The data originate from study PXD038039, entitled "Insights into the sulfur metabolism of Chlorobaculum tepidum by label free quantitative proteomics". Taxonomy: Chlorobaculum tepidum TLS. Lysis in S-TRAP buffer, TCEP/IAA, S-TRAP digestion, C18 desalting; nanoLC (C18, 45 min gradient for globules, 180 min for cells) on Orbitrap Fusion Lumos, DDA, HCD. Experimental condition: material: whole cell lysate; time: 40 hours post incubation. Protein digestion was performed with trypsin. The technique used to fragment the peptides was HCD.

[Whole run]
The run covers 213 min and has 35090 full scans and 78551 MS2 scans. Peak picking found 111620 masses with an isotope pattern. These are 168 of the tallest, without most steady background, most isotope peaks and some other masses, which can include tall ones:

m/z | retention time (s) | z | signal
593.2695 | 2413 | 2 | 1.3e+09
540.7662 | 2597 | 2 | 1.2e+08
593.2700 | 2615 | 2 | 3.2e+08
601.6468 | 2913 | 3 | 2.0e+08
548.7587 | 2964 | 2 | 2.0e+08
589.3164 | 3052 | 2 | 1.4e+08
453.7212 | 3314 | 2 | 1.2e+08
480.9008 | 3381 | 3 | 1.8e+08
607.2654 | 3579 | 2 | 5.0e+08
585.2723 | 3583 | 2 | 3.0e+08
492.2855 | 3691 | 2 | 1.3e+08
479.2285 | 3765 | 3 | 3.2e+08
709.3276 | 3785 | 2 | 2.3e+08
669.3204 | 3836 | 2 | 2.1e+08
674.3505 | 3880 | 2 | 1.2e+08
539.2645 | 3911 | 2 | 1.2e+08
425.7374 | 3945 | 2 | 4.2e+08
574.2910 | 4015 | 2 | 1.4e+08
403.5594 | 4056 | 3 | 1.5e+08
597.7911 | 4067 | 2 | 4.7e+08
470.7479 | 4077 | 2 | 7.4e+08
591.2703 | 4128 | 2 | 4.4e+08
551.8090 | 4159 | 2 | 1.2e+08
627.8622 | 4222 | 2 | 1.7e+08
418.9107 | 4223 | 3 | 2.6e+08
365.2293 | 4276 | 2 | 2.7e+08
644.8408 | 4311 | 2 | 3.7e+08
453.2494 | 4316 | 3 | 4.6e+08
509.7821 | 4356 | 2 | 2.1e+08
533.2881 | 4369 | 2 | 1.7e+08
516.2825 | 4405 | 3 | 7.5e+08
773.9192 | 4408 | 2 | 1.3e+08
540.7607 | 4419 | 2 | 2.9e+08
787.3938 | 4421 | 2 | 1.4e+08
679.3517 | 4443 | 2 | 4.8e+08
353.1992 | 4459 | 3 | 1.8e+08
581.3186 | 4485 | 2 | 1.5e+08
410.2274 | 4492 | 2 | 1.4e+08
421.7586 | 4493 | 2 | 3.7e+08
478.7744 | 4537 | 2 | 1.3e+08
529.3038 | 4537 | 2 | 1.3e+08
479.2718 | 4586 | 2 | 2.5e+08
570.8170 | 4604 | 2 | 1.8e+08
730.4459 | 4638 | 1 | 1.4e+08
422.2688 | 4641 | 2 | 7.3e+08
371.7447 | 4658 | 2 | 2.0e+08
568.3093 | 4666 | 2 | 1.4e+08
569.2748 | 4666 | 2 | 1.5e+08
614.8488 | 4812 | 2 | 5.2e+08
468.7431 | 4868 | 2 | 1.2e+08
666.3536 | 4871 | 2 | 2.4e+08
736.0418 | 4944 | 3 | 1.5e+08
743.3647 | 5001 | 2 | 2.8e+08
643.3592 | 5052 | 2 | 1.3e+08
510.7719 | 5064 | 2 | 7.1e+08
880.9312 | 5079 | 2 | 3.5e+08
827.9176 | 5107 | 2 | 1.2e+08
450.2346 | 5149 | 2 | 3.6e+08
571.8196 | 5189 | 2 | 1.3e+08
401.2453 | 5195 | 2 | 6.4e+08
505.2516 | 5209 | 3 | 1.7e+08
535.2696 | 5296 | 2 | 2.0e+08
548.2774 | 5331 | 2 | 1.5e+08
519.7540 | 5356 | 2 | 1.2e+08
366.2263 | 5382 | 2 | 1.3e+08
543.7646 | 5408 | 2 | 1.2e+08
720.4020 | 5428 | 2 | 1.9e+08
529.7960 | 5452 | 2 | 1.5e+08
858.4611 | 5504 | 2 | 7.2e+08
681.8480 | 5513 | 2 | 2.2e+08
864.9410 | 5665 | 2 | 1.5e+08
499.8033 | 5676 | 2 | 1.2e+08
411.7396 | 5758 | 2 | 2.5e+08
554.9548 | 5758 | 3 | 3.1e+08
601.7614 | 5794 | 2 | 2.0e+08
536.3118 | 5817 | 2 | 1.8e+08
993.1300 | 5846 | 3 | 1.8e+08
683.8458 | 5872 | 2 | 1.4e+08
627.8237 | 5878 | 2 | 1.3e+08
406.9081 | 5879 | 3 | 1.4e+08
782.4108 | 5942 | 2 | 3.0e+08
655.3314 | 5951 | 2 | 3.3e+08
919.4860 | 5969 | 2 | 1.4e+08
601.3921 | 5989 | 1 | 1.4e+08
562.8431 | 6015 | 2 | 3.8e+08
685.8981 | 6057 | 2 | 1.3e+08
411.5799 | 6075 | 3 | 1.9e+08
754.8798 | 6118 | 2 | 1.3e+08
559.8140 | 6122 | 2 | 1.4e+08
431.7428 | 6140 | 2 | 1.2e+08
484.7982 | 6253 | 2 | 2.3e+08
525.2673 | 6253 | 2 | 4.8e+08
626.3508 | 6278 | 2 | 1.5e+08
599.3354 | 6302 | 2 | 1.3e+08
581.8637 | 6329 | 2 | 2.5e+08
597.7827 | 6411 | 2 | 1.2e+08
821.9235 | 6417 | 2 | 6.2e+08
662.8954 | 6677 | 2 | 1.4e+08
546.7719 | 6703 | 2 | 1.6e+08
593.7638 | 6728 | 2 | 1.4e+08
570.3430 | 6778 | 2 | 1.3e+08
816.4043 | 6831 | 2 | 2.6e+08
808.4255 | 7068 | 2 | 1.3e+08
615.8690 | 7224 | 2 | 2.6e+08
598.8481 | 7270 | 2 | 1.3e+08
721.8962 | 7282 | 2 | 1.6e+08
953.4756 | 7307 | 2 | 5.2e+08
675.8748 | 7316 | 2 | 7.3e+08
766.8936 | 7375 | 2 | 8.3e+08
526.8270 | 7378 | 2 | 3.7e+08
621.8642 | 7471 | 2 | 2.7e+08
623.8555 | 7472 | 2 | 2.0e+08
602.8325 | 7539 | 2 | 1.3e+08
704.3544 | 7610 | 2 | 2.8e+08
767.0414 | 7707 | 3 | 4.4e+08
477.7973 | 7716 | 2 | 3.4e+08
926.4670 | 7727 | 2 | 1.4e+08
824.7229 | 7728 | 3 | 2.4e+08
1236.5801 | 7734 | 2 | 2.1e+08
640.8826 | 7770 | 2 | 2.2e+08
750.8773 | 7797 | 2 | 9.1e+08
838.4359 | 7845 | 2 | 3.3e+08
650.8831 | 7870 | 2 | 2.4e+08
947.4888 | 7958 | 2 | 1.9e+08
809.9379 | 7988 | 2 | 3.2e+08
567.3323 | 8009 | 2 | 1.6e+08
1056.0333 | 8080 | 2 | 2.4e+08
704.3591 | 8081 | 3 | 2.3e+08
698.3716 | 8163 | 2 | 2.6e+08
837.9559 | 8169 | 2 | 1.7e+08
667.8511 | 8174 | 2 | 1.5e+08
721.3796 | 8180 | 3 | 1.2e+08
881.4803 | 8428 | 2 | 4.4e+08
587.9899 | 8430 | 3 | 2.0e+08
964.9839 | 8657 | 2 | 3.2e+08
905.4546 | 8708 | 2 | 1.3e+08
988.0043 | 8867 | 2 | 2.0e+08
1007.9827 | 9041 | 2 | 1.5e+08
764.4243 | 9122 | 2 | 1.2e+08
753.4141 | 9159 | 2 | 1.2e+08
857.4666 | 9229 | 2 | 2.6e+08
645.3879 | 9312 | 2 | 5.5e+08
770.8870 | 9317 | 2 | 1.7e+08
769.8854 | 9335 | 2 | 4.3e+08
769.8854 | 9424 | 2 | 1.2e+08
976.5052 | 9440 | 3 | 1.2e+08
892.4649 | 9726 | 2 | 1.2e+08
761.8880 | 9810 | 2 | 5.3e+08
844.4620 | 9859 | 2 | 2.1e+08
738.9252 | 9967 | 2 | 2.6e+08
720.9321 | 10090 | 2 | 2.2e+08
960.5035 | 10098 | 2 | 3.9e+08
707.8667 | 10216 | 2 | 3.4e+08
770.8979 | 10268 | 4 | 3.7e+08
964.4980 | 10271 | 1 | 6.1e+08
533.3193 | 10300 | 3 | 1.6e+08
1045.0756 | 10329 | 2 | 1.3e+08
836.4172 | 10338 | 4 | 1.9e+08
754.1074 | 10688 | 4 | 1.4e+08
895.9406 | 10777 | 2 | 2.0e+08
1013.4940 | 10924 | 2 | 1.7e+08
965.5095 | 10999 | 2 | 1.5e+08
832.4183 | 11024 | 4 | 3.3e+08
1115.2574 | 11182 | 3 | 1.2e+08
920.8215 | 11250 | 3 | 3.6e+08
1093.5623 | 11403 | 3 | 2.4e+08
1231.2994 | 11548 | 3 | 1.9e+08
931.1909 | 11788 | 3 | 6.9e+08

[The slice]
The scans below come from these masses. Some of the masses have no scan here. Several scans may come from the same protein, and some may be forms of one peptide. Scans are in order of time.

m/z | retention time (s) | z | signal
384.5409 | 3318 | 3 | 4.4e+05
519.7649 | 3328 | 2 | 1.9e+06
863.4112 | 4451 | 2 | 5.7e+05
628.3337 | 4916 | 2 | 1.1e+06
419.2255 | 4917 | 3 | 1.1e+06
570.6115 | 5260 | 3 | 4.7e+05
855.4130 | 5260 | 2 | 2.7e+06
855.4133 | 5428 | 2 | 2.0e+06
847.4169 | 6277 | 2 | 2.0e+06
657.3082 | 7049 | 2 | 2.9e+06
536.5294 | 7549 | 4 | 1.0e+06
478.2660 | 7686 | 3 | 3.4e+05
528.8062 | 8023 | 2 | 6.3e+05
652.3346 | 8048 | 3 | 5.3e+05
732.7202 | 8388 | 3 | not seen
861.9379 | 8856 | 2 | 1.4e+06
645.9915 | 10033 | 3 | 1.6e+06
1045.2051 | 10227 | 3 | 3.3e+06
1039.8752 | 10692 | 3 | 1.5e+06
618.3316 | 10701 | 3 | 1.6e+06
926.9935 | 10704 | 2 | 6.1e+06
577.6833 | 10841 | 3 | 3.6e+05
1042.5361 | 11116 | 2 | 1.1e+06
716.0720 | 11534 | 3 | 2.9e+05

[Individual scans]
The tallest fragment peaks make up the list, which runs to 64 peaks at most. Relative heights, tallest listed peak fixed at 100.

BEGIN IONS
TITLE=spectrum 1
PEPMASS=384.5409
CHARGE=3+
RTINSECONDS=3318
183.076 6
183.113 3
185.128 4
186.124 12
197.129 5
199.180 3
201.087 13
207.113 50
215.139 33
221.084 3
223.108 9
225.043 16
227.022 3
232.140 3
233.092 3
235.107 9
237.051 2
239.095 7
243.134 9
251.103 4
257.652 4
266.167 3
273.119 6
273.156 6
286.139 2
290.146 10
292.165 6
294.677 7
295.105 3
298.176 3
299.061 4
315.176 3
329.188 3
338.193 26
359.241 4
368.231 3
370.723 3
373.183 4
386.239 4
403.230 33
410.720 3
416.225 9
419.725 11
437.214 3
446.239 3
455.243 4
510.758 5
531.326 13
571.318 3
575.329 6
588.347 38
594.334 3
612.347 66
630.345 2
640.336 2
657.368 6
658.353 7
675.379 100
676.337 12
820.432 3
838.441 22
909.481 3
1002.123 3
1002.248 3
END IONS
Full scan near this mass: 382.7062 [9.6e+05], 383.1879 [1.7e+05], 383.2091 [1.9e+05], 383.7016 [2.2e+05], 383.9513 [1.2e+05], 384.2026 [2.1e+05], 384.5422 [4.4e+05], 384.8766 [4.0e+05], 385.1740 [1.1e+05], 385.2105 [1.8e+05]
Peaks accounted for: 675.379 -> y6, 207.113 -> int(AY-CO), 588.347 -> y5, 403.230 -> y3, 215.139 -> a2, 338.193 -> y6^2, 838.441 -> y7, 531.326 -> y4, 201.087 -> int(EA), 186.124 -> int(GK), 419.725 -> y7^2, 290.146 -> y2, 223.108 -> int(YS-CO), 235.107 -> int(AY), 243.134 -> b2, 658.353 -> y6-NH3, 294.677 -> y5^2, 273.119 -> y2-NH3, 273.156 -> int(SGK), 183.076 -> int(EA-H2O), 657.368 -> y6-H2O, 510.758 -> y9-H2O^2, 251.103 -> int(YS), 386.239 -> int(SGKL), 257.652 -> y4-NH3^2, 455.243 -> y8^2, 329.188 -> y6-H2O^2, 909.481 -> y8, 233.092 -> int(YS-H2O), 266.167 -> y4^2, 446.239 -> y8-H2O^2, 820.432 -> y7-H2O, 410.720 -> y7-H2O^2, 571.318 -> y5-NH3
First choice: LEAYSGKLDR
Conf.: 99%
Could also be: none close
Source protein: ATP-dependent protease subunit HslV (hslV, Q8KD62)

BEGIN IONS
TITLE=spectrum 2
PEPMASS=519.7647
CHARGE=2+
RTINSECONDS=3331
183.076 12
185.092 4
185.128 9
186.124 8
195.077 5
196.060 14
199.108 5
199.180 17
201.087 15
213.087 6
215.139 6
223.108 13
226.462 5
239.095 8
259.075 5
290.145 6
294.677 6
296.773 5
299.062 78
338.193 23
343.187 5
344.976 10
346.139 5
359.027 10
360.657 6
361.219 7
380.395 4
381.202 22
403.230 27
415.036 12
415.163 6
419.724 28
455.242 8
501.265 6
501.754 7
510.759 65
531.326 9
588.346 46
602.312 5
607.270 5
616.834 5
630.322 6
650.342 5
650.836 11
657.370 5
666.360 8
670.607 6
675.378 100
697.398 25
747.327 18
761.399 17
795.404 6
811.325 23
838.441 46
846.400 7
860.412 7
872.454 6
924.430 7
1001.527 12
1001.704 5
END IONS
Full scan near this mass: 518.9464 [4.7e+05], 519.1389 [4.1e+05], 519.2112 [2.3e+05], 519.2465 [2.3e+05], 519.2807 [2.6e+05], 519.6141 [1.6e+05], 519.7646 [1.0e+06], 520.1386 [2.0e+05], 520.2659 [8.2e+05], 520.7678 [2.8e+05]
Compared with scan 1, the neutral mass is about 113.09 Da lighter. The peaks in common include that scan's y4, y5, y5^2, y6, y6^2, y7, y7^2 and y8^2.
Peaks accounted for: 675.378 -> y6, 510.759 -> parent-H2O^2, 588.346 -> y5, 838.441 -> y7, 419.724 -> y7^2, 403.230 -> y3, 338.193 -> y6^2, 201.087 -> b2, 183.076 -> b2-H2O, 531.326 -> y4, 455.242 -> y8^2, 186.124 -> int(GK), 846.400 -> b8-H2O, 290.145 -> y2, 294.677 -> y5^2, 346.139 -> b3-H2O, 657.370 -> y6-H2O
First choice: EAYSGKLDR
Conf.: 99%
Could also be: none close
Source protein: ATP-dependent protease subunit HslV (hslV, Q8KD62)

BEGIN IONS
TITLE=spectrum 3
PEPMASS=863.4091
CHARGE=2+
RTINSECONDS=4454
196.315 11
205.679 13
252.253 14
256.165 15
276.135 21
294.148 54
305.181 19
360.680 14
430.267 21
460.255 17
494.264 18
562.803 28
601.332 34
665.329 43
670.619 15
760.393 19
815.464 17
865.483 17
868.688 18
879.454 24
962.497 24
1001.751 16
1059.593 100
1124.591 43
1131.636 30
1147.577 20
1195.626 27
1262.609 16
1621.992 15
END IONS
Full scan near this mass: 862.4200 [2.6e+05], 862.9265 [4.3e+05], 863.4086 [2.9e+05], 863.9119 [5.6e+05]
Peaks accounted for: 294.148 -> y2, 665.329 -> y6, 601.332 -> y6-CH4SO, 879.454 -> y8, 962.497 -> y9-CH4SO, 430.267 -> y4-CH4SO, 1147.577 -> y11-CH4SO, 494.264 -> y4, 815.464 -> y8-CH4SO, 1262.609 -> y12-CH4SO, 256.165 -> b3
First choice: AALGSDGQM(ox)TLGNTVM(ox)K
Conf.: 90%
Could also be: none close
Source protein: ATP-dependent protease subunit HslV (hslV, Q8KD62)

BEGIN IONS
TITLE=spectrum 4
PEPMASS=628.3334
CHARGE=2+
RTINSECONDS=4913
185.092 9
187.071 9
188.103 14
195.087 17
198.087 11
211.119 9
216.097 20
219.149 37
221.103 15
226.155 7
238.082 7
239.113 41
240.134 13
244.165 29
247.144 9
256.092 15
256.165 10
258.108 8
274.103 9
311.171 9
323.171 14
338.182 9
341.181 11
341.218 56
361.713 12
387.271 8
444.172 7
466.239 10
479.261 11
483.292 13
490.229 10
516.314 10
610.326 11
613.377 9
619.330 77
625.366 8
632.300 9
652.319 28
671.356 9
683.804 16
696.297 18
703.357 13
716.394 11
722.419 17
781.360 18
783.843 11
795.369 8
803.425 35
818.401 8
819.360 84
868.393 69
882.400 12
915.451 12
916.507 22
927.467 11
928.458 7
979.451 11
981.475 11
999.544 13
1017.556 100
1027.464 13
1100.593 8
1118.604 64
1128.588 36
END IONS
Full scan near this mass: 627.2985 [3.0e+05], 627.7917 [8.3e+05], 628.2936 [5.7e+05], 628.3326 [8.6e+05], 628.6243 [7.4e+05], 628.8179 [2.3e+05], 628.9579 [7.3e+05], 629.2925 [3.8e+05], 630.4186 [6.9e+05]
Peaks accounted for: 1017.556 -> y9, 619.330 -> parent-H2O^2, 1118.604 -> y10, 239.113 -> b2, 803.425 -> y7, 916.507 -> y8, 221.103 -> b2-H2O, 999.544 -> y9-H2O, 716.394 -> y6, 516.314 -> y4, 211.119 -> a2, 387.271 -> y3, 1100.593 -> y10-H2O
First choice: HTTLSAEEIVR
Conf.: 99%
Could also be: none close
Source protein: ATP-dependent protease subunit HslV (hslV, Q8KD62)
Likely interfering peptide: EGSISEWQYR, charge 2, m/z 627.79; its peaks: 187.071 -> b2, 274.103 -> b3, 338.182 -> y2, 466.239 -> y3, 652.319 -> y4, 781.360 -> y5, 868.393 -> y6, 981.475 -> y7

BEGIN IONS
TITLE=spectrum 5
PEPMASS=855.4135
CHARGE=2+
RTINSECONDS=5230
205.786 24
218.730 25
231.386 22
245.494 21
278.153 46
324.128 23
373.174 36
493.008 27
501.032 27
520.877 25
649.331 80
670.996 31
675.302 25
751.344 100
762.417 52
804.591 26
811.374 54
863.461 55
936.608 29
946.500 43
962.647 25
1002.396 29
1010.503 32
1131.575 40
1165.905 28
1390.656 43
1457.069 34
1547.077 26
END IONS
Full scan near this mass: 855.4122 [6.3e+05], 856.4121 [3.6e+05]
Against scan 3, this peptide measures about 15.99 Da lighter. Moved by the same mass: that scan's y2 to 278.153, y6 to 649.331, y8 to 863.461.
Peaks accounted for: 649.331 -> y6, 863.461 -> y8, 811.374 -> y16-NH3^2, 762.417 -> y7, 278.153 -> y2, 1390.656 -> y14-CH4SO, 946.500 -> y9-CH4SO, 1131.575 -> y11-CH4SO, 373.174 -> int(LGSD), 1010.503 -> y9
First choice: AALGSDGQM(ox)TLGNTVMK
Conf.: 90%
Could also be: none close
Source protein: ATP-dependent protease subunit HslV (hslV, Q8KD62)

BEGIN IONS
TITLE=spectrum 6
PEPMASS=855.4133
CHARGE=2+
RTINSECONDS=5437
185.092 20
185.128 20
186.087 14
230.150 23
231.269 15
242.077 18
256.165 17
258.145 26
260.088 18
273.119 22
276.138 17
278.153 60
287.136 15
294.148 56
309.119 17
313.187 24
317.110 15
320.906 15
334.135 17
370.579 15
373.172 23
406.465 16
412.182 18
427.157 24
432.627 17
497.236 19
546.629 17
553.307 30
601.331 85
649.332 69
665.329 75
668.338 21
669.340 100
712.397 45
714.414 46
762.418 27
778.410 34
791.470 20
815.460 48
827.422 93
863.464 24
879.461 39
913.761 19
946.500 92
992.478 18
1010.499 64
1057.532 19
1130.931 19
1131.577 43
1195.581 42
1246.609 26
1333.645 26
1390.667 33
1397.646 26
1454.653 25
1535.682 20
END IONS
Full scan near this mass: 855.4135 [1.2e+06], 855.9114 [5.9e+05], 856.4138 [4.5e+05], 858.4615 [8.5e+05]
Against scan 3, the neutral mass is about 15.99 Da lighter. Shared peaks include that scan's b3, y2, y6 and y8.
Peaks accounted for: 946.500 -> y9-CH4SO, 601.331 -> y6-CH4SO, 665.329 -> y6, 1010.499 -> y9, 294.148 -> y2, 815.460 -> y8-CH4SO, 714.414 -> y7-CH4SO, 1131.577 -> y11-CH4SO, 1195.581 -> y11, 879.461 -> y8, 778.410 -> y7, 1390.667 -> y14-CH4SO, 258.145 -> int(LGS), 1397.646 -> y13, 1333.645 -> y13-CH4SO, 1246.609 -> y12-CH4SO, 1454.653 -> y14, 313.187 -> b4, 373.172 -> int(LGSD), 230.150 -> y2-CH4SO, 273.119 -> int(GNT), 497.236 -> b6-H2O, 242.077 -> int(GSD-H2O), 992.478 -> y9-H2O, 260.088 -> int(GSD), 256.165 -> b3, 276.138 -> y2-H2O, 317.110 -> int(GSDG)
First choice: AALGSDGQMTLGNTVM(ox)K
Conf.: 80%
Could also be: AALGSDGQM(ox)TLGNTVMK - 20%
The peaks do not settle the modification site.
Source protein: ATP-dependent protease subunit HslV (hslV, Q8KD62)

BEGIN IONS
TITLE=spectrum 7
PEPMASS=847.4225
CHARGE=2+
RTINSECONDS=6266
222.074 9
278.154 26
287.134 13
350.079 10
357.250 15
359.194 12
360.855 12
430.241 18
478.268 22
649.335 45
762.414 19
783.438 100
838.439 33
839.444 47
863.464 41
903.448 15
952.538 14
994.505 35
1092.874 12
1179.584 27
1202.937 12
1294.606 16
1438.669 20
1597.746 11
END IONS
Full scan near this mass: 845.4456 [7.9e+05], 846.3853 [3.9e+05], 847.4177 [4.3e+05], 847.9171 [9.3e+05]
Against scan 5, this peptide measures about 15.98 Da lighter. Recurring here: that scan's y2, y6, y7 and y8. Shifted by that mass: that scan's y9 to 994.505.
Peaks accounted for: 649.335 -> y6, 863.464 -> y8, 994.505 -> y9, 1179.584 -> y11, 278.154 -> y2, 478.268 -> y4, 1438.669 -> y14, 762.414 -> y7, 1294.606 -> y12
First choice: AALGSDGQMTLGNTVMK
Conf.: 90%
Could also be: none close
Source protein: ATP-dependent protease subunit HslV (hslV, Q8KD62)

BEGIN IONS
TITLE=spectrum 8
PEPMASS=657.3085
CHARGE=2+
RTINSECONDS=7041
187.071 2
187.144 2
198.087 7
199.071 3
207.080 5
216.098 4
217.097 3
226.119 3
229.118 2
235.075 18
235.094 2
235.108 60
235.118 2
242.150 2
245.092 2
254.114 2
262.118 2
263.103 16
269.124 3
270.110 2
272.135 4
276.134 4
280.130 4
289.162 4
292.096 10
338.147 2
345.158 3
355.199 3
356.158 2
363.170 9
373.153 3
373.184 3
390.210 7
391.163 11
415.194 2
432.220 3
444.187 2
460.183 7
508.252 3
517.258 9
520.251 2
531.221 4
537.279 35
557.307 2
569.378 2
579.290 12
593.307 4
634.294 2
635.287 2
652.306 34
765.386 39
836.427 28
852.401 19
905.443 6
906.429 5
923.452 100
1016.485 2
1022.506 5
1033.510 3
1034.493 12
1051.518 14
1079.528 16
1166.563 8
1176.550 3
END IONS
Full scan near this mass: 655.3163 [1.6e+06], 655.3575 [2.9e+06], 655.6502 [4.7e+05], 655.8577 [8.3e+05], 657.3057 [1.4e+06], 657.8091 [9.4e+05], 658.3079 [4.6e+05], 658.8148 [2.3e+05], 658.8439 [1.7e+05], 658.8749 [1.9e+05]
Peaks accounted for: 923.452 -> y8, 235.108 -> a2, 765.386 -> y6, 537.279 -> y4, 652.306 -> y5, 836.427 -> y7, 263.103 -> b2, 1051.518 -> y9, 1034.493 -> y9-NH3, 391.163 -> b3, 517.258 -> y9-H2O^2, 363.170 -> a3, 198.087 -> int(QS-H2O), 390.210 -> y3, 460.183 -> b4-H2O, 905.443 -> y8-H2O, 906.429 -> y8-NH3, 276.134 -> int(FQ), 216.098 -> int(QS), 289.162 -> y2, 531.221 -> b5-H2O, 272.135 -> y2-NH3, 373.184 -> y3-NH3, 373.153 -> b3-H2O, 1033.510 -> y9-H2O, 520.251 -> y4-NH3, 245.092 -> b2-H2O, 229.118 -> int(LD), 634.294 -> y5-H2O
First choice: DFQSALDFTNR
Conf.: 99%
Could also be: none close
Source protein: Putative pterin-4-alpha-carbinolamine dehydratase (CT0342, Q8KFI4)
Likely interfering peptide: M(ox)SGVASWFQER, charge 2, m/z 657.30; its peaks: 235.075 -> b2, 292.096 -> b3, 432.220 -> y3, 579.290 -> y4, 852.401 -> y6, 1022.506 -> y8, 1079.528 -> y9, 1166.563 -> y10

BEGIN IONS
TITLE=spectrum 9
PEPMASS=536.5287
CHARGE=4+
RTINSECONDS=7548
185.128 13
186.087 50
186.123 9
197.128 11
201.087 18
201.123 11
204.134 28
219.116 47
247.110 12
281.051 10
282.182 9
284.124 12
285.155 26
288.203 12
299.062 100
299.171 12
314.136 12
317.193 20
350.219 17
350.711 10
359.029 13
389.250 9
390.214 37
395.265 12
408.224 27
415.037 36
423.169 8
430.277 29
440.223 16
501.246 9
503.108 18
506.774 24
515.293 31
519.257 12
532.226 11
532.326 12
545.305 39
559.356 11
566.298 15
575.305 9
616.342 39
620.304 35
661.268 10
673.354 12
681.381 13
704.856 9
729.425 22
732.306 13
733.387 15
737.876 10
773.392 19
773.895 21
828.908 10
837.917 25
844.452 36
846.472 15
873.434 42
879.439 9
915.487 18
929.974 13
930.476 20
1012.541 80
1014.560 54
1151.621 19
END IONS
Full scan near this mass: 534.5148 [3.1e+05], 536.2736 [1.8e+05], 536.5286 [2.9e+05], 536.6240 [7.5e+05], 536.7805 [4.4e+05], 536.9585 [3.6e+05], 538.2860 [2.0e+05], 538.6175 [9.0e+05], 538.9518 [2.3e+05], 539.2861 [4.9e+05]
Peaks accounted for: 1014.560 -> y9, 873.434 -> y16^2, 390.214 -> y3, 620.304 -> y5, 204.134 -> y2, 285.155 -> b3, 837.917 -> y15^2, 773.895 -> y14^2 13C, 930.476 -> y17^2 13C, 773.392 -> y14^2, 1151.621 -> y10, 846.472 -> y7, 733.387 -> y6, 929.974 -> y17^2, 519.257 -> y4, 673.354 -> y12^2, 299.171 -> int(GQL), 395.265 -> int(PALL), 828.908 -> y15-H2O^2, 737.876 -> y13^2, 501.246 -> y4-H2O, 282.182 -> int(PAL), 186.123 -> y2-H2O
First choice: VGQLAEAEGHHPALLTEWGK
Conf.: 99%
Could also be: none close
Source protein: Putative pterin-4-alpha-carbinolamine dehydratase (CT0342, Q8KFI4)
Likely interfering peptide: M(ox)VLVHPADIADIAAR, charge 3, m/z 536.62; its peaks: 247.110 -> b2, 317.193 -> y3, 430.277 -> y4, 545.305 -> y5, 616.342 -> y6, 729.425 -> y7, 844.452 -> y8, 879.439 -> b8, 915.487 -> y9, 1012.541 -> y10

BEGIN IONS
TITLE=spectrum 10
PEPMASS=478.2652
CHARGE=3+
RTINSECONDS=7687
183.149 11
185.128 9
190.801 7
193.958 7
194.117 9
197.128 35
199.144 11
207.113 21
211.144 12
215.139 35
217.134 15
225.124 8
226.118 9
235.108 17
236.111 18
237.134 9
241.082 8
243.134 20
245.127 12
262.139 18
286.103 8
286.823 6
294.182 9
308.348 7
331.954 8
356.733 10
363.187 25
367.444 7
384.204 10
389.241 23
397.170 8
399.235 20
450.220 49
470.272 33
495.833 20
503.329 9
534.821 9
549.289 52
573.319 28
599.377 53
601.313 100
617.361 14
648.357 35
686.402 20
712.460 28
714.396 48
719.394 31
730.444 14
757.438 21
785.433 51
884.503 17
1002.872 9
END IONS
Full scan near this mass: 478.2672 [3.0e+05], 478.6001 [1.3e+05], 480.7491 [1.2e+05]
Peaks accounted for: 601.313 -> b5, 549.289 -> y5, 785.433 -> b7, 450.220 -> y4, 714.396 -> b6, 215.139 -> int(LE-CO), 648.357 -> y6, 470.272 -> b4, 719.394 -> y7, 573.319 -> a5, 363.187 -> y3, 757.438 -> a7, 243.134 -> int(LE), 686.402 -> a6, 399.235 -> b3, 262.139 -> y2, 884.503 -> b8, 199.144 -> int(VV), 185.128 -> int(LA), 225.124 -> int(LE-H2O)
First choice: RLEAMLAVVSTDK
Conf.: 99%
Could also be: none close
Source protein: ATP-dependent protease subunit HslV (hslV, Q8KD62)

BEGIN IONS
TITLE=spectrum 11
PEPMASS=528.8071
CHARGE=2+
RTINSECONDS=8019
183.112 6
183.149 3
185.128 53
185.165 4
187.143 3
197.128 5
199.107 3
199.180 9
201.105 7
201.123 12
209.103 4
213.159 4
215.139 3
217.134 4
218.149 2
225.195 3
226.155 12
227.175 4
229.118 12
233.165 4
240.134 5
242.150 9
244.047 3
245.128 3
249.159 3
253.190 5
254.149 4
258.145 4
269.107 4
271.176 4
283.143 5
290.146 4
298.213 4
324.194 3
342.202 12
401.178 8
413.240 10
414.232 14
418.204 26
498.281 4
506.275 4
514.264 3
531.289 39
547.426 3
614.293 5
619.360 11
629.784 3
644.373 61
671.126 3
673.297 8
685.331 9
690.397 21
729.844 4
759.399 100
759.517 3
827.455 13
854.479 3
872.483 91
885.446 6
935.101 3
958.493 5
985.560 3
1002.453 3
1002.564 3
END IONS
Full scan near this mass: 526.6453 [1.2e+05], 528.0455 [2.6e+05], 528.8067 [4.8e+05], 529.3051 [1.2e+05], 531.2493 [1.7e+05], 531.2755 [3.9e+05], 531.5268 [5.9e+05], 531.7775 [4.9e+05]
Peaks accounted for: 759.399 -> y6, 872.483 -> y7, 644.373 -> y5, 185.128 -> b2, 531.289 -> y4, 418.204 -> y3, 229.118 -> int(LD), 342.202 -> int(LLD), 201.123 -> int(LD-CO), 413.240 -> b4, 199.180 -> int(LL-CO), 242.150 -> int(IQ), 401.178 -> y3-NH3, 290.146 -> y2, 227.175 -> int(LL), 298.213 -> b3, 854.479 -> y7-H2O, 514.264 -> y4-NH3, 985.560 -> y8
First choice: ALLDLIQDR
Conf.: 99%
Could also be: none close
Source protein: CobN protein, putative (CT0422, Q8KFA5)

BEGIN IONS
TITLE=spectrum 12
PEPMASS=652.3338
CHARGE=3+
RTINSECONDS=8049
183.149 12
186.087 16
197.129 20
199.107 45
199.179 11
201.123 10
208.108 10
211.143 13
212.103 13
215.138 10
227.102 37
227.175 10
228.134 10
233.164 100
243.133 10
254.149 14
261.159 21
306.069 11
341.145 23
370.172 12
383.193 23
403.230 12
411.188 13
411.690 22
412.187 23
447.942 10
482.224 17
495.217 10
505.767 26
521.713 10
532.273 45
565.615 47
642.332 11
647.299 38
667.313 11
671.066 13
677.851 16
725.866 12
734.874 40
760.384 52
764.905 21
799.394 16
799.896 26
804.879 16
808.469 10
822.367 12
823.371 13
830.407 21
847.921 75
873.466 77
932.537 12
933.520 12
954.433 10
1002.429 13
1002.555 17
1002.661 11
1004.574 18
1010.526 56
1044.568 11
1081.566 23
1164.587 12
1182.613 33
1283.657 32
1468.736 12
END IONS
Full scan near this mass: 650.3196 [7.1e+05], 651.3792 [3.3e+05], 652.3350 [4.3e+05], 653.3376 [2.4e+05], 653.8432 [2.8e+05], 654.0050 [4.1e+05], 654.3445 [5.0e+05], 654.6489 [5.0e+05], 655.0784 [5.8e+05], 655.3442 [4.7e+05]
Peaks accounted for: 233.164 -> a2, 873.466 -> y7, 847.921 -> y15^2, 1010.526 -> y8, 760.384 -> y6, 565.615 -> y15^3, 199.107 -> int(PE-CO), 532.273 -> y4, 734.874 -> y13^2, 647.299 -> y5, 227.102 -> int(PE), 1182.613 -> y10, 1283.657 -> y11, 799.896 -> y14^2 13C, 505.767 -> y8^2, 1081.566 -> y9, 341.145 -> int(PEN), 261.159 -> b2, 186.087 -> int(NA), 799.394 -> y14^2, 677.851 -> y12^2, 211.143 -> int(LP), 1468.736 -> y13, 725.866 -> y13-H2O^2, 183.149 -> int(LP-CO), 403.230 -> y3, 642.332 -> y11^2, 199.179 -> int(LL-CO), 227.175 -> int(LL)
First choice: FLPENATTAHLLDEVER
Conf.: 99%
Could also be: none close
Source protein: CobN protein, putative (CT0422, Q8KFA5)

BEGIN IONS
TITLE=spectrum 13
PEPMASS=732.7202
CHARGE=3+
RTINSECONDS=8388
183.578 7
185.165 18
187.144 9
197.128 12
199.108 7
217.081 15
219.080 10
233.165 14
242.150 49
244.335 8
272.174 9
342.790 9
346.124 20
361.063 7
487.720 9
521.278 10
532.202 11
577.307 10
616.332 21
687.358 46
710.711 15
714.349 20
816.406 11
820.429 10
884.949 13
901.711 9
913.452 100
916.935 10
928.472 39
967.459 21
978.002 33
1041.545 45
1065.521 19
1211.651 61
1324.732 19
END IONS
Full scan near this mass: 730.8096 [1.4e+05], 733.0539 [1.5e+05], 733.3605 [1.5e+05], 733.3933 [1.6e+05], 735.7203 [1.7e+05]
Peaks accounted for: 913.452 -> y8, 1211.651 -> y11, 242.150 -> b3, 687.358 -> y6, 1041.545 -> y9, 928.472 -> y16^2, 978.002 -> y17^2, 346.124 -> int(SEE), 1324.732 -> y12, 217.081 -> int(SE), 884.949 -> y15^2, 532.202 -> int(SEEW), 816.406 -> y7, 820.429 -> y14^2, 521.278 -> y9^2, 272.174 -> y2
First choice: GAIVSEEWIGIKPEPGNFPR
Conf.: 99%
Could also be: none close
Source protein: DprA/SMF protein, putative DNA processing factor (dprA, Q8KFR7)

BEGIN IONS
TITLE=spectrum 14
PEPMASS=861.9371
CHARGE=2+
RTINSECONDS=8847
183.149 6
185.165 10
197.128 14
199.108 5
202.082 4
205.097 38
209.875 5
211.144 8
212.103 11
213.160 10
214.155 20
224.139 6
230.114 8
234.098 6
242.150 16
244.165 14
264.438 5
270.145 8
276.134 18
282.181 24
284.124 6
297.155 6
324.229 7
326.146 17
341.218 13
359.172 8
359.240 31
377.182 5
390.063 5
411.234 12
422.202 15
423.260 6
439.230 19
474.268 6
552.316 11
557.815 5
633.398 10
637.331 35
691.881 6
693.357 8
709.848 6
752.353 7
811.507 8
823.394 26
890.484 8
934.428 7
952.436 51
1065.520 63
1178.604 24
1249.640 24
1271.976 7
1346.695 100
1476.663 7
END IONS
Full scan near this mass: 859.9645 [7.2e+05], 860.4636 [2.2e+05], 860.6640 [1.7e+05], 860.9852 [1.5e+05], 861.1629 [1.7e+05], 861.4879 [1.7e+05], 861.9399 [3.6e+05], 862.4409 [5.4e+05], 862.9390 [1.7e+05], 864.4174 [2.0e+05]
Peaks accounted for: 1346.695 -> y12, 1065.520 -> y9, 952.436 -> y8, 205.097 -> b2, 637.331 -> y5, 359.240 -> y3, 823.394 -> y7, 1249.640 -> y11, 1178.604 -> y10, 282.181 -> int(PAL), 276.134 -> b3, 212.103 -> int(GAT-H2O), 230.114 -> int(GAT), 359.172 -> b4-H2O, 270.145 -> int(ATP), 752.353 -> y6, 934.428 -> y8-H2O, 474.268 -> y4, 377.182 -> b4, 199.108 -> int(TP)
First choice: FGATPALLEADYDALR
Conf.: 99%
Could also be: none close
Source protein: DprA/SMF protein, putative DNA processing factor (dprA, Q8KFR7)

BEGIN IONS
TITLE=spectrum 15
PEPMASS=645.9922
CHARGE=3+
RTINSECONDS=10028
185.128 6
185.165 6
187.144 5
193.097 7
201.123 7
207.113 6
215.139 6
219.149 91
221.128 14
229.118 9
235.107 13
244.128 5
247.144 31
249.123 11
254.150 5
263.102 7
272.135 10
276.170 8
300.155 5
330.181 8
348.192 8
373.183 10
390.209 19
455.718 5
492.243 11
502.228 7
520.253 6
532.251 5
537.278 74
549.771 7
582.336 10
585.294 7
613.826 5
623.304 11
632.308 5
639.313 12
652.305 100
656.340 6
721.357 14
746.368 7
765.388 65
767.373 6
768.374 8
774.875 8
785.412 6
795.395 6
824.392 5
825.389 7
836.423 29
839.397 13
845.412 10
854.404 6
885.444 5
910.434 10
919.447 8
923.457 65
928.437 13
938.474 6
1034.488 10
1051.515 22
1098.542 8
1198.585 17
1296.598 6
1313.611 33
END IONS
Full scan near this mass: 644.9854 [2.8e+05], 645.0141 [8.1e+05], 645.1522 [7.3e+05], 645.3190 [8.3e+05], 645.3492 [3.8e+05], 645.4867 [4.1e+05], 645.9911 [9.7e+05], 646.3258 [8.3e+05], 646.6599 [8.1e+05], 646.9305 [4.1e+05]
Relative to scan 8, this peptide measures about 622.35 Da heavier. Recurring here: that scan's y3, y4, y5, y6, y7, y8 and y9. Moved by the same mass: that scan's b2 to 885.444 (b7 here).
Peaks accounted for: 652.305 -> y5, 219.149 -> a2, 537.278 -> y4, 923.457 -> y8, 765.388 -> y6, 1313.611 -> y11, 247.144 -> b2, 836.423 -> y7, 1051.515 -> y9, 390.209 -> y3, 1198.585 -> y10, 721.357 -> y12^2, 221.128 -> int(FT-CO), 235.107 -> int(DF-CO), 492.243 -> int(TFKD), 249.123 -> int(FT), 845.412 -> y14^2, 910.434 -> y15-NH3^2, 1034.488 -> y9-NH3, 373.183 -> y3-NH3, 272.135 -> y2-NH3, 229.118 -> int(LD), 276.170 -> int(FK), 330.181 -> b3-H2O, 348.192 -> b3, 201.123 -> int(LD-CO), 263.102 -> int(DF), 520.253 -> y4-NH3, 185.128 -> int(AL), 885.444 -> b7, 300.155 -> int(ALD), 244.128 -> int(KD)
First choice: VFTFKDFQSALDFTNR
Conf.: 99%
Could also be: none close
Source protein: Putative pterin-4-alpha-carbinolamine dehydratase (CT0342, Q8KFI4)

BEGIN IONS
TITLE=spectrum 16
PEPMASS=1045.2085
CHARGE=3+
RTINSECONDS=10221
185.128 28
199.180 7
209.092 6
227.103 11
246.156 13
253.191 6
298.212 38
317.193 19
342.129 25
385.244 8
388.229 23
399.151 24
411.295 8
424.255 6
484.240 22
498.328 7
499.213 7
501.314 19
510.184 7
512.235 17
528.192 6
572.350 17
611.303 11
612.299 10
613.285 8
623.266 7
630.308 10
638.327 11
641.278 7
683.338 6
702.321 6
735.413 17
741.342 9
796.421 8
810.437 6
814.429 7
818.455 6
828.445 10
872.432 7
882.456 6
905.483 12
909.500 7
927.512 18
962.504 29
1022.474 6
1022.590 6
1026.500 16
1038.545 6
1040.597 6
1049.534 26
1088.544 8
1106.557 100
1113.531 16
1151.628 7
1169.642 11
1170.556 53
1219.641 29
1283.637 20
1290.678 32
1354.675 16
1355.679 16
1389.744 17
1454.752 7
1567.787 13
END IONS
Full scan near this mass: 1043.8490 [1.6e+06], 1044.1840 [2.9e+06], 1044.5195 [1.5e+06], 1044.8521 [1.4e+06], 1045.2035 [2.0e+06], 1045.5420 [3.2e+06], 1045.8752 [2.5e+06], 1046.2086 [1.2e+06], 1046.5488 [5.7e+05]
Peaks accounted for: 1106.557 -> y12-CH4SO, 1170.556 -> y12, 298.212 -> b3, 1290.678 -> y14-CH4SO, 962.504 -> y10-CH4SO, 1219.641 -> y13-CH4SO, 185.128 -> b2, 1049.534 -> y11-CH4SO, 342.129 -> int(PED), 399.151 -> int(PEDG), 388.229 -> y4, 1283.637 -> y13, 501.314 -> y5, 317.193 -> y3, 927.512 -> b10, 1389.744 -> y15-CH4SO, 572.350 -> y6, 512.235 -> int(PEDGI), 735.413 -> y7, 1355.679 -> y14 13C, 1354.675 -> y14, 1026.500 -> y10, 1113.531 -> y11, 246.156 -> y2, 1567.787 -> b16, 905.483 -> y9-CH4SO, 227.103 -> int(EP), 611.303 -> int(PEDGIV), 1169.642 -> b12, 828.445 -> b9, 411.295 -> b4, 1151.628 -> b12-H2O, 498.328 -> b5, 909.500 -> b10-H2O, 818.455 -> y8-CH4SO, 1022.590 -> b11-H2O, 1040.597 -> b11, 882.456 -> y8, 209.092 -> int(EP-H2O), 810.437 -> b9-H2O
First choice: ALIISGTGDVIEPEDGIVAIGSGSM(ox)YALAAAR
Conf.: 99%
Could also be: none close
Source protein: ATP-dependent protease subunit HslV (hslV, Q8KD62)

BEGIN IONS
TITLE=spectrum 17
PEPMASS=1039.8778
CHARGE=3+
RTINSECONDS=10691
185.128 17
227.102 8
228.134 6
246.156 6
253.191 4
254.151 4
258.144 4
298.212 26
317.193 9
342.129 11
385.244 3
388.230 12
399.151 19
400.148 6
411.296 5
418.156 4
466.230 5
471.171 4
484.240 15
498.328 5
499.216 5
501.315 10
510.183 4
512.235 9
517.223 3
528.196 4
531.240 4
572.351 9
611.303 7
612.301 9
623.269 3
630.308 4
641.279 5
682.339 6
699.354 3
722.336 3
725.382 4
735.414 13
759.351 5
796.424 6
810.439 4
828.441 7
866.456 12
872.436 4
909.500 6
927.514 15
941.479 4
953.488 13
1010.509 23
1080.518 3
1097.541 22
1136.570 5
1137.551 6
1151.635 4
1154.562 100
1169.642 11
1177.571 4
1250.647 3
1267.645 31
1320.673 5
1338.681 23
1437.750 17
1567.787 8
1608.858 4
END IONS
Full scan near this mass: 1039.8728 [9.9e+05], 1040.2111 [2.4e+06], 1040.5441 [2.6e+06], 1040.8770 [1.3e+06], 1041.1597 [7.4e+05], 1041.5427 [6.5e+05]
Relative to scan 16, this peptide measures about 15.99 Da lighter. The peaks in common include that scan's b12, b16, y2, y3, y4, y5, y6 and y7. Moved by the same mass: scan 16's y8 to 866.456, y10 to 1010.509, y11 to 1097.541, y12 to 1154.562, y13 to 1267.645.
Peaks accounted for: 1154.562 -> y12, 1267.645 -> y13, 298.212 -> b3, 1338.681 -> y14, 1010.509 -> y10, 1097.541 -> y11, 399.151 -> int(PEDG), 185.128 -> b2, 1437.750 -> y15, 927.514 -> b10, 953.488 -> y9, 735.414 -> y7, 388.230 -> y4, 866.456 -> y8, 1169.642 -> b12, 342.129 -> int(PED), 501.315 -> y5, 512.235 -> int(PEDGI), 572.351 -> y6, 317.193 -> y3, 1567.787 -> b16, 227.102 -> int(EP), 611.303 -> int(PEDGIV), 828.441 -> b9, 246.156 -> y2, 909.500 -> b10-H2O, 1320.673 -> y14-H2O, 411.296 -> b4, 498.328 -> b5, 1151.635 -> b12-H2O, 810.439 -> b9-H2O, 258.144 -> int(ISG), 471.171 -> int(EPED), 1080.518 -> y11-NH3
First choice: ALIISGTGDVIEPEDGIVAIGSGSMYALAAAR
Conf.: 99%
Could also be: none close
Source protein: ATP-dependent protease subunit HslV (hslV, Q8KD62)

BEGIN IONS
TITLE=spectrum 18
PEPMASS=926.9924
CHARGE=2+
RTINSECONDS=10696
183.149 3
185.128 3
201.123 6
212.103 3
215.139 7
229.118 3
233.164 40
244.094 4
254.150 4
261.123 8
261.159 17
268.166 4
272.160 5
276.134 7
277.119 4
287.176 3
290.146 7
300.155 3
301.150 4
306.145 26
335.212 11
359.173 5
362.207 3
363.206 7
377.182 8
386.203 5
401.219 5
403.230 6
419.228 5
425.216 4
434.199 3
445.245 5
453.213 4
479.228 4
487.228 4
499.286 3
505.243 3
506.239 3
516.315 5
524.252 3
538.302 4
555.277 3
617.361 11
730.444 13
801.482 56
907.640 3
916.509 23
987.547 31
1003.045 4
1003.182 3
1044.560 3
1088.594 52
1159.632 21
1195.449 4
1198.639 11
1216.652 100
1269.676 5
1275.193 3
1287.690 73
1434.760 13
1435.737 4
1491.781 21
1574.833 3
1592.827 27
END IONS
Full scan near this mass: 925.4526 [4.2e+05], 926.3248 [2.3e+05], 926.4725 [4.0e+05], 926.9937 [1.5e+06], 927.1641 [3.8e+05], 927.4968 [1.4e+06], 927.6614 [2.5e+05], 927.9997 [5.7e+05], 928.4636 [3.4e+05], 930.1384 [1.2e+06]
Peaks accounted for: 1216.652 -> y12, 1287.690 -> y13, 801.482 -> y7, 1088.594 -> y10, 233.164 -> a2, 987.547 -> y9, 1592.827 -> y16, 306.145 -> int(TGF), 916.509 -> y8, 1491.781 -> y15, 1159.632 -> y11, 261.159 -> b2, 1434.760 -> y14, 730.444 -> y6, 617.361 -> y5, 1198.639 -> y12-H2O, 377.182 -> int(TGFA), 276.134 -> int(GFA), 215.139 -> int(IT), 290.146 -> y2, 403.230 -> y3, 201.123 -> int(LD-CO), 419.228 -> b4, 516.315 -> y4, 1269.676 -> y13-H2O, 272.160 -> int(ITG), 386.203 -> y3-NH3, 401.219 -> b4-H2O, 301.150 -> int(AGAT), 254.150 -> int(ITG-H2O), 229.118 -> int(LD), 300.155 -> int(DAL), 362.207 -> b3, 499.286 -> y4-NH3, 185.128 -> int(AL)
First choice: FITGFAGATADALTLLDR
Conf.: 99%
Could also be: none close
Source protein: ATP-dependent protease subunit HslV (hslV, Q8KD62)

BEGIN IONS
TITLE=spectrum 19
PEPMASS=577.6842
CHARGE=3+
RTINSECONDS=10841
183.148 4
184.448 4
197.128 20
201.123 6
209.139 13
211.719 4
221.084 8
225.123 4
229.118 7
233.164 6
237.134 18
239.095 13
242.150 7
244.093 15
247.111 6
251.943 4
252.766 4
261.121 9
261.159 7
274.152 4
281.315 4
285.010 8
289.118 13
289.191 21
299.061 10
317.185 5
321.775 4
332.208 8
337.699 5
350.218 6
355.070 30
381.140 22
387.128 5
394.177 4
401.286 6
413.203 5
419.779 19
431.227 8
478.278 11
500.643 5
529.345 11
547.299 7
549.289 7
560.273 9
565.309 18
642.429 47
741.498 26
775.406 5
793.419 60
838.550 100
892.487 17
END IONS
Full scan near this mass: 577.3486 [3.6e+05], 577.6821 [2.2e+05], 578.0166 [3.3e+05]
Peaks accounted for: 838.550 -> y7, 793.419 -> b7, 642.429 -> y5, 741.498 -> y6, 197.128 -> int(VP), 419.779 -> y7^2, 237.134 -> b2, 565.309 -> b5, 892.487 -> b8, 209.139 -> a2, 478.278 -> b4, 529.345 -> y4, 332.208 -> b3-H2O, 242.150 -> int(LQ), 229.118 -> int(LD), 547.299 -> b5-H2O, 201.123 -> int(SL), 350.218 -> b3, 401.286 -> y3, 775.406 -> b7-H2O, 274.152 -> b5-H2O^2
First choice: HVLQSLDVPVIQLLR selected as M+1
Conf.: 99%
Could also be: none close
Source protein: CobN protein, putative (CT0422, Q8KFA5)

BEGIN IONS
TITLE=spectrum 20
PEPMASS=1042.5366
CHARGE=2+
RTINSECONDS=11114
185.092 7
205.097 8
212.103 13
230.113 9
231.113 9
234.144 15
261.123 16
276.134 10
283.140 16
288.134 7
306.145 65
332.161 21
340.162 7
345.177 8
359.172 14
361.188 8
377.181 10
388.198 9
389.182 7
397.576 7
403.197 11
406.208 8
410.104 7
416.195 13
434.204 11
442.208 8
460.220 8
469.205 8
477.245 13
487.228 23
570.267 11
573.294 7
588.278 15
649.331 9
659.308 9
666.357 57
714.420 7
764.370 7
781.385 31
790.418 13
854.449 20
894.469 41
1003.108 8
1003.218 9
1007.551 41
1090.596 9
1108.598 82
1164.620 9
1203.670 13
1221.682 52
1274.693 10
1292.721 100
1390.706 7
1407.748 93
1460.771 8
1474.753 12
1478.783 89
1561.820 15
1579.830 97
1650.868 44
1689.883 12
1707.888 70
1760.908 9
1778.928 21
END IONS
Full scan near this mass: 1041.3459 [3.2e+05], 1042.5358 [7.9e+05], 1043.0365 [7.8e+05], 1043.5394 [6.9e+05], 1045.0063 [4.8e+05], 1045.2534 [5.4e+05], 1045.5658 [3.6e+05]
Peaks accounted for: 1292.721 -> y11, 1579.830 -> y14, 1407.748 -> y12, 1478.783 -> y13, 1108.598 -> y9, 1707.888 -> y16, 306.145 -> b3, 666.357 -> y5, 1221.682 -> y10, 1650.868 -> y15, 894.469 -> y7, 1007.551 -> y8, 781.385 -> y6, 487.228 -> b6-H2O, 1778.928 -> y17, 854.449 -> y16^2, 588.278 -> b7-H2O, 1561.820 -> y14-H2O, 234.144 -> y2, 359.172 -> b4-H2O, 416.195 -> b5-H2O, 1203.670 -> y10-H2O, 790.418 -> y14^2, 212.103 -> int(GAT-H2O), 1689.883 -> y16-H2O, 434.204 -> b5, 377.181 -> b4, 276.134 -> int(GFA), 659.308 -> b8-H2O, 649.331 -> y5-NH3, 1760.908 -> y17-H2O, 1090.596 -> y9-H2O, 230.113 -> int(GAT), 1460.771 -> y13-H2O, 205.097 -> int(GF), 406.208 -> a5, 345.177 -> y3-H2O, 288.134 -> b3-H2O
First choice: TGFAGATADALTLLDRFESK
Conf.: 99%
Could also be: none close
Source protein: ATP-dependent protease subunit HslV (hslV, Q8KD62)

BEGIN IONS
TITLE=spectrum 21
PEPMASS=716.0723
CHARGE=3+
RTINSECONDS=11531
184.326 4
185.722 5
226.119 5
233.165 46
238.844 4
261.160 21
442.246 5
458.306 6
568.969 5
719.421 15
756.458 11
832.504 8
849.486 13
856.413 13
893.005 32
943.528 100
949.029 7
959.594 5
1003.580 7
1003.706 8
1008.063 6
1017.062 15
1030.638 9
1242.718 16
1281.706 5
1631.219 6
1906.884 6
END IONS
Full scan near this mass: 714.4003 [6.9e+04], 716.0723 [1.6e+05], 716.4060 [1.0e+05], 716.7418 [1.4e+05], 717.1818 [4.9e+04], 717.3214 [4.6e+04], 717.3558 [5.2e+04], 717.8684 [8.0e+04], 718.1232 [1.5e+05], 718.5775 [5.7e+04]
Peaks accounted for: 943.528 -> y17^2, 233.165 -> a2, 893.005 -> y16^2, 261.160 -> b2, 1242.718 -> y11, 1017.062 -> y18^2, 719.421 -> y6, 849.486 -> y15^2, 756.458 -> y13^2, 1030.638 -> y9, 832.504 -> y7, 949.029 -> b17-H2O^2, 1008.063 -> y18-H2O^2, 458.306 -> y4
First choice: LFTSGELRPDVVLNFLLGR
Conf.: 99%
Could also be: none close
Source protein: CobN protein, putative (CT0422, Q8KFA5)

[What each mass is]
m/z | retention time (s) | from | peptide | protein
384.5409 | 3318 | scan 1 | LEAYSGKLDR | hslV
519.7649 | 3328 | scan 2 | EAYSGKLDR | hslV
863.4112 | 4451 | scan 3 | AALGSDGQM(ox)TLGNTVM(ox)K | hslV
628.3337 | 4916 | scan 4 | HTTLSAEEIVR | hslV
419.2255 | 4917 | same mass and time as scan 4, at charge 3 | HTTLSAEEIVR | hslV
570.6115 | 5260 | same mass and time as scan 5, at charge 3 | AALGSDGQM(ox)TLGNTVMK | hslV
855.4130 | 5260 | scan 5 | AALGSDGQM(ox)TLGNTVMK | hslV
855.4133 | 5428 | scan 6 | AALGSDGQMTLGNTVM(ox)K (site uncertain) | hslV
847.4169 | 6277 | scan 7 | AALGSDGQMTLGNTVMK | hslV
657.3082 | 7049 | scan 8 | DFQSALDFTNR | CT0342
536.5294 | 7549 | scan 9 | VGQLAEAEGHHPALLTEWGK | CT0342
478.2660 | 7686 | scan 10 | RLEAMLAVVSTDK | hslV
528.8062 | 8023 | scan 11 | ALLDLIQDR | CobN protein, putative (Q8KFA5)
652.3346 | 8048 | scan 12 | FLPENATTAHLLDEVER | CobN protein, putative (Q8KFA5)
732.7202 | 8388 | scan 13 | GAIVSEEWIGIKPEPGNFPR | dprA
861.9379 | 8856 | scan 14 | FGATPALLEADYDALR | dprA
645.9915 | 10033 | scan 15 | VFTFKDFQSALDFTNR | CT0342
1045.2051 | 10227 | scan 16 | ALIISGTGDVIEPEDGIVAIGSGSM(ox)YALAAAR | hslV
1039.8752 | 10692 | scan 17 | ALIISGTGDVIEPEDGIVAIGSGSMYALAAAR | hslV
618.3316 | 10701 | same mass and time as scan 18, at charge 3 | FITGFAGATADALTLLDR | hslV
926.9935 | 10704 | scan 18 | FITGFAGATADALTLLDR | hslV
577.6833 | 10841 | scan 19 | HVLQSLDVPVIQLLR selected as M+1 | CobN protein, putative (Q8KFA5)
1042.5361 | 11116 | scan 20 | TGFAGATADALTLLDRFESK | hslV
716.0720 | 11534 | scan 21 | LFTSGELRPDVVLNFLLGR | CobN protein, putative (Q8KFA5)

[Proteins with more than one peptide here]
- Scans 1, 2, 3, 4, 5, 6, 7, 10, 16, 17, 18 and 20: 8 peptides of ATP-dependent protease subunit HslV (hslV, Q8KD62). These scans cover residues 22-38, 52-83, 100-144 and 149-159 of its 181 residues.
- Scans 8, 9 and 15: 3 peptides of Putative pterin-4-alpha-carbinolamine dehydratase (CT0342, Q8KFI4). These scans cover residues 48-83 of its 111 residues.
- Scans 11, 12, 19 and 21: 4 peptides of CobN protein, putative (CT0422, Q8KFA5). These scans cover residues 148-166, 175-189, 325-333 and 569-585 of its 1179 residues.
- Scans 13 and 14: 2 peptides of DprA/SMF protein, putative DNA processing factor (dprA, Q8KFR7). These scans cover residues 53-68 and 228-247 of its 399 residues.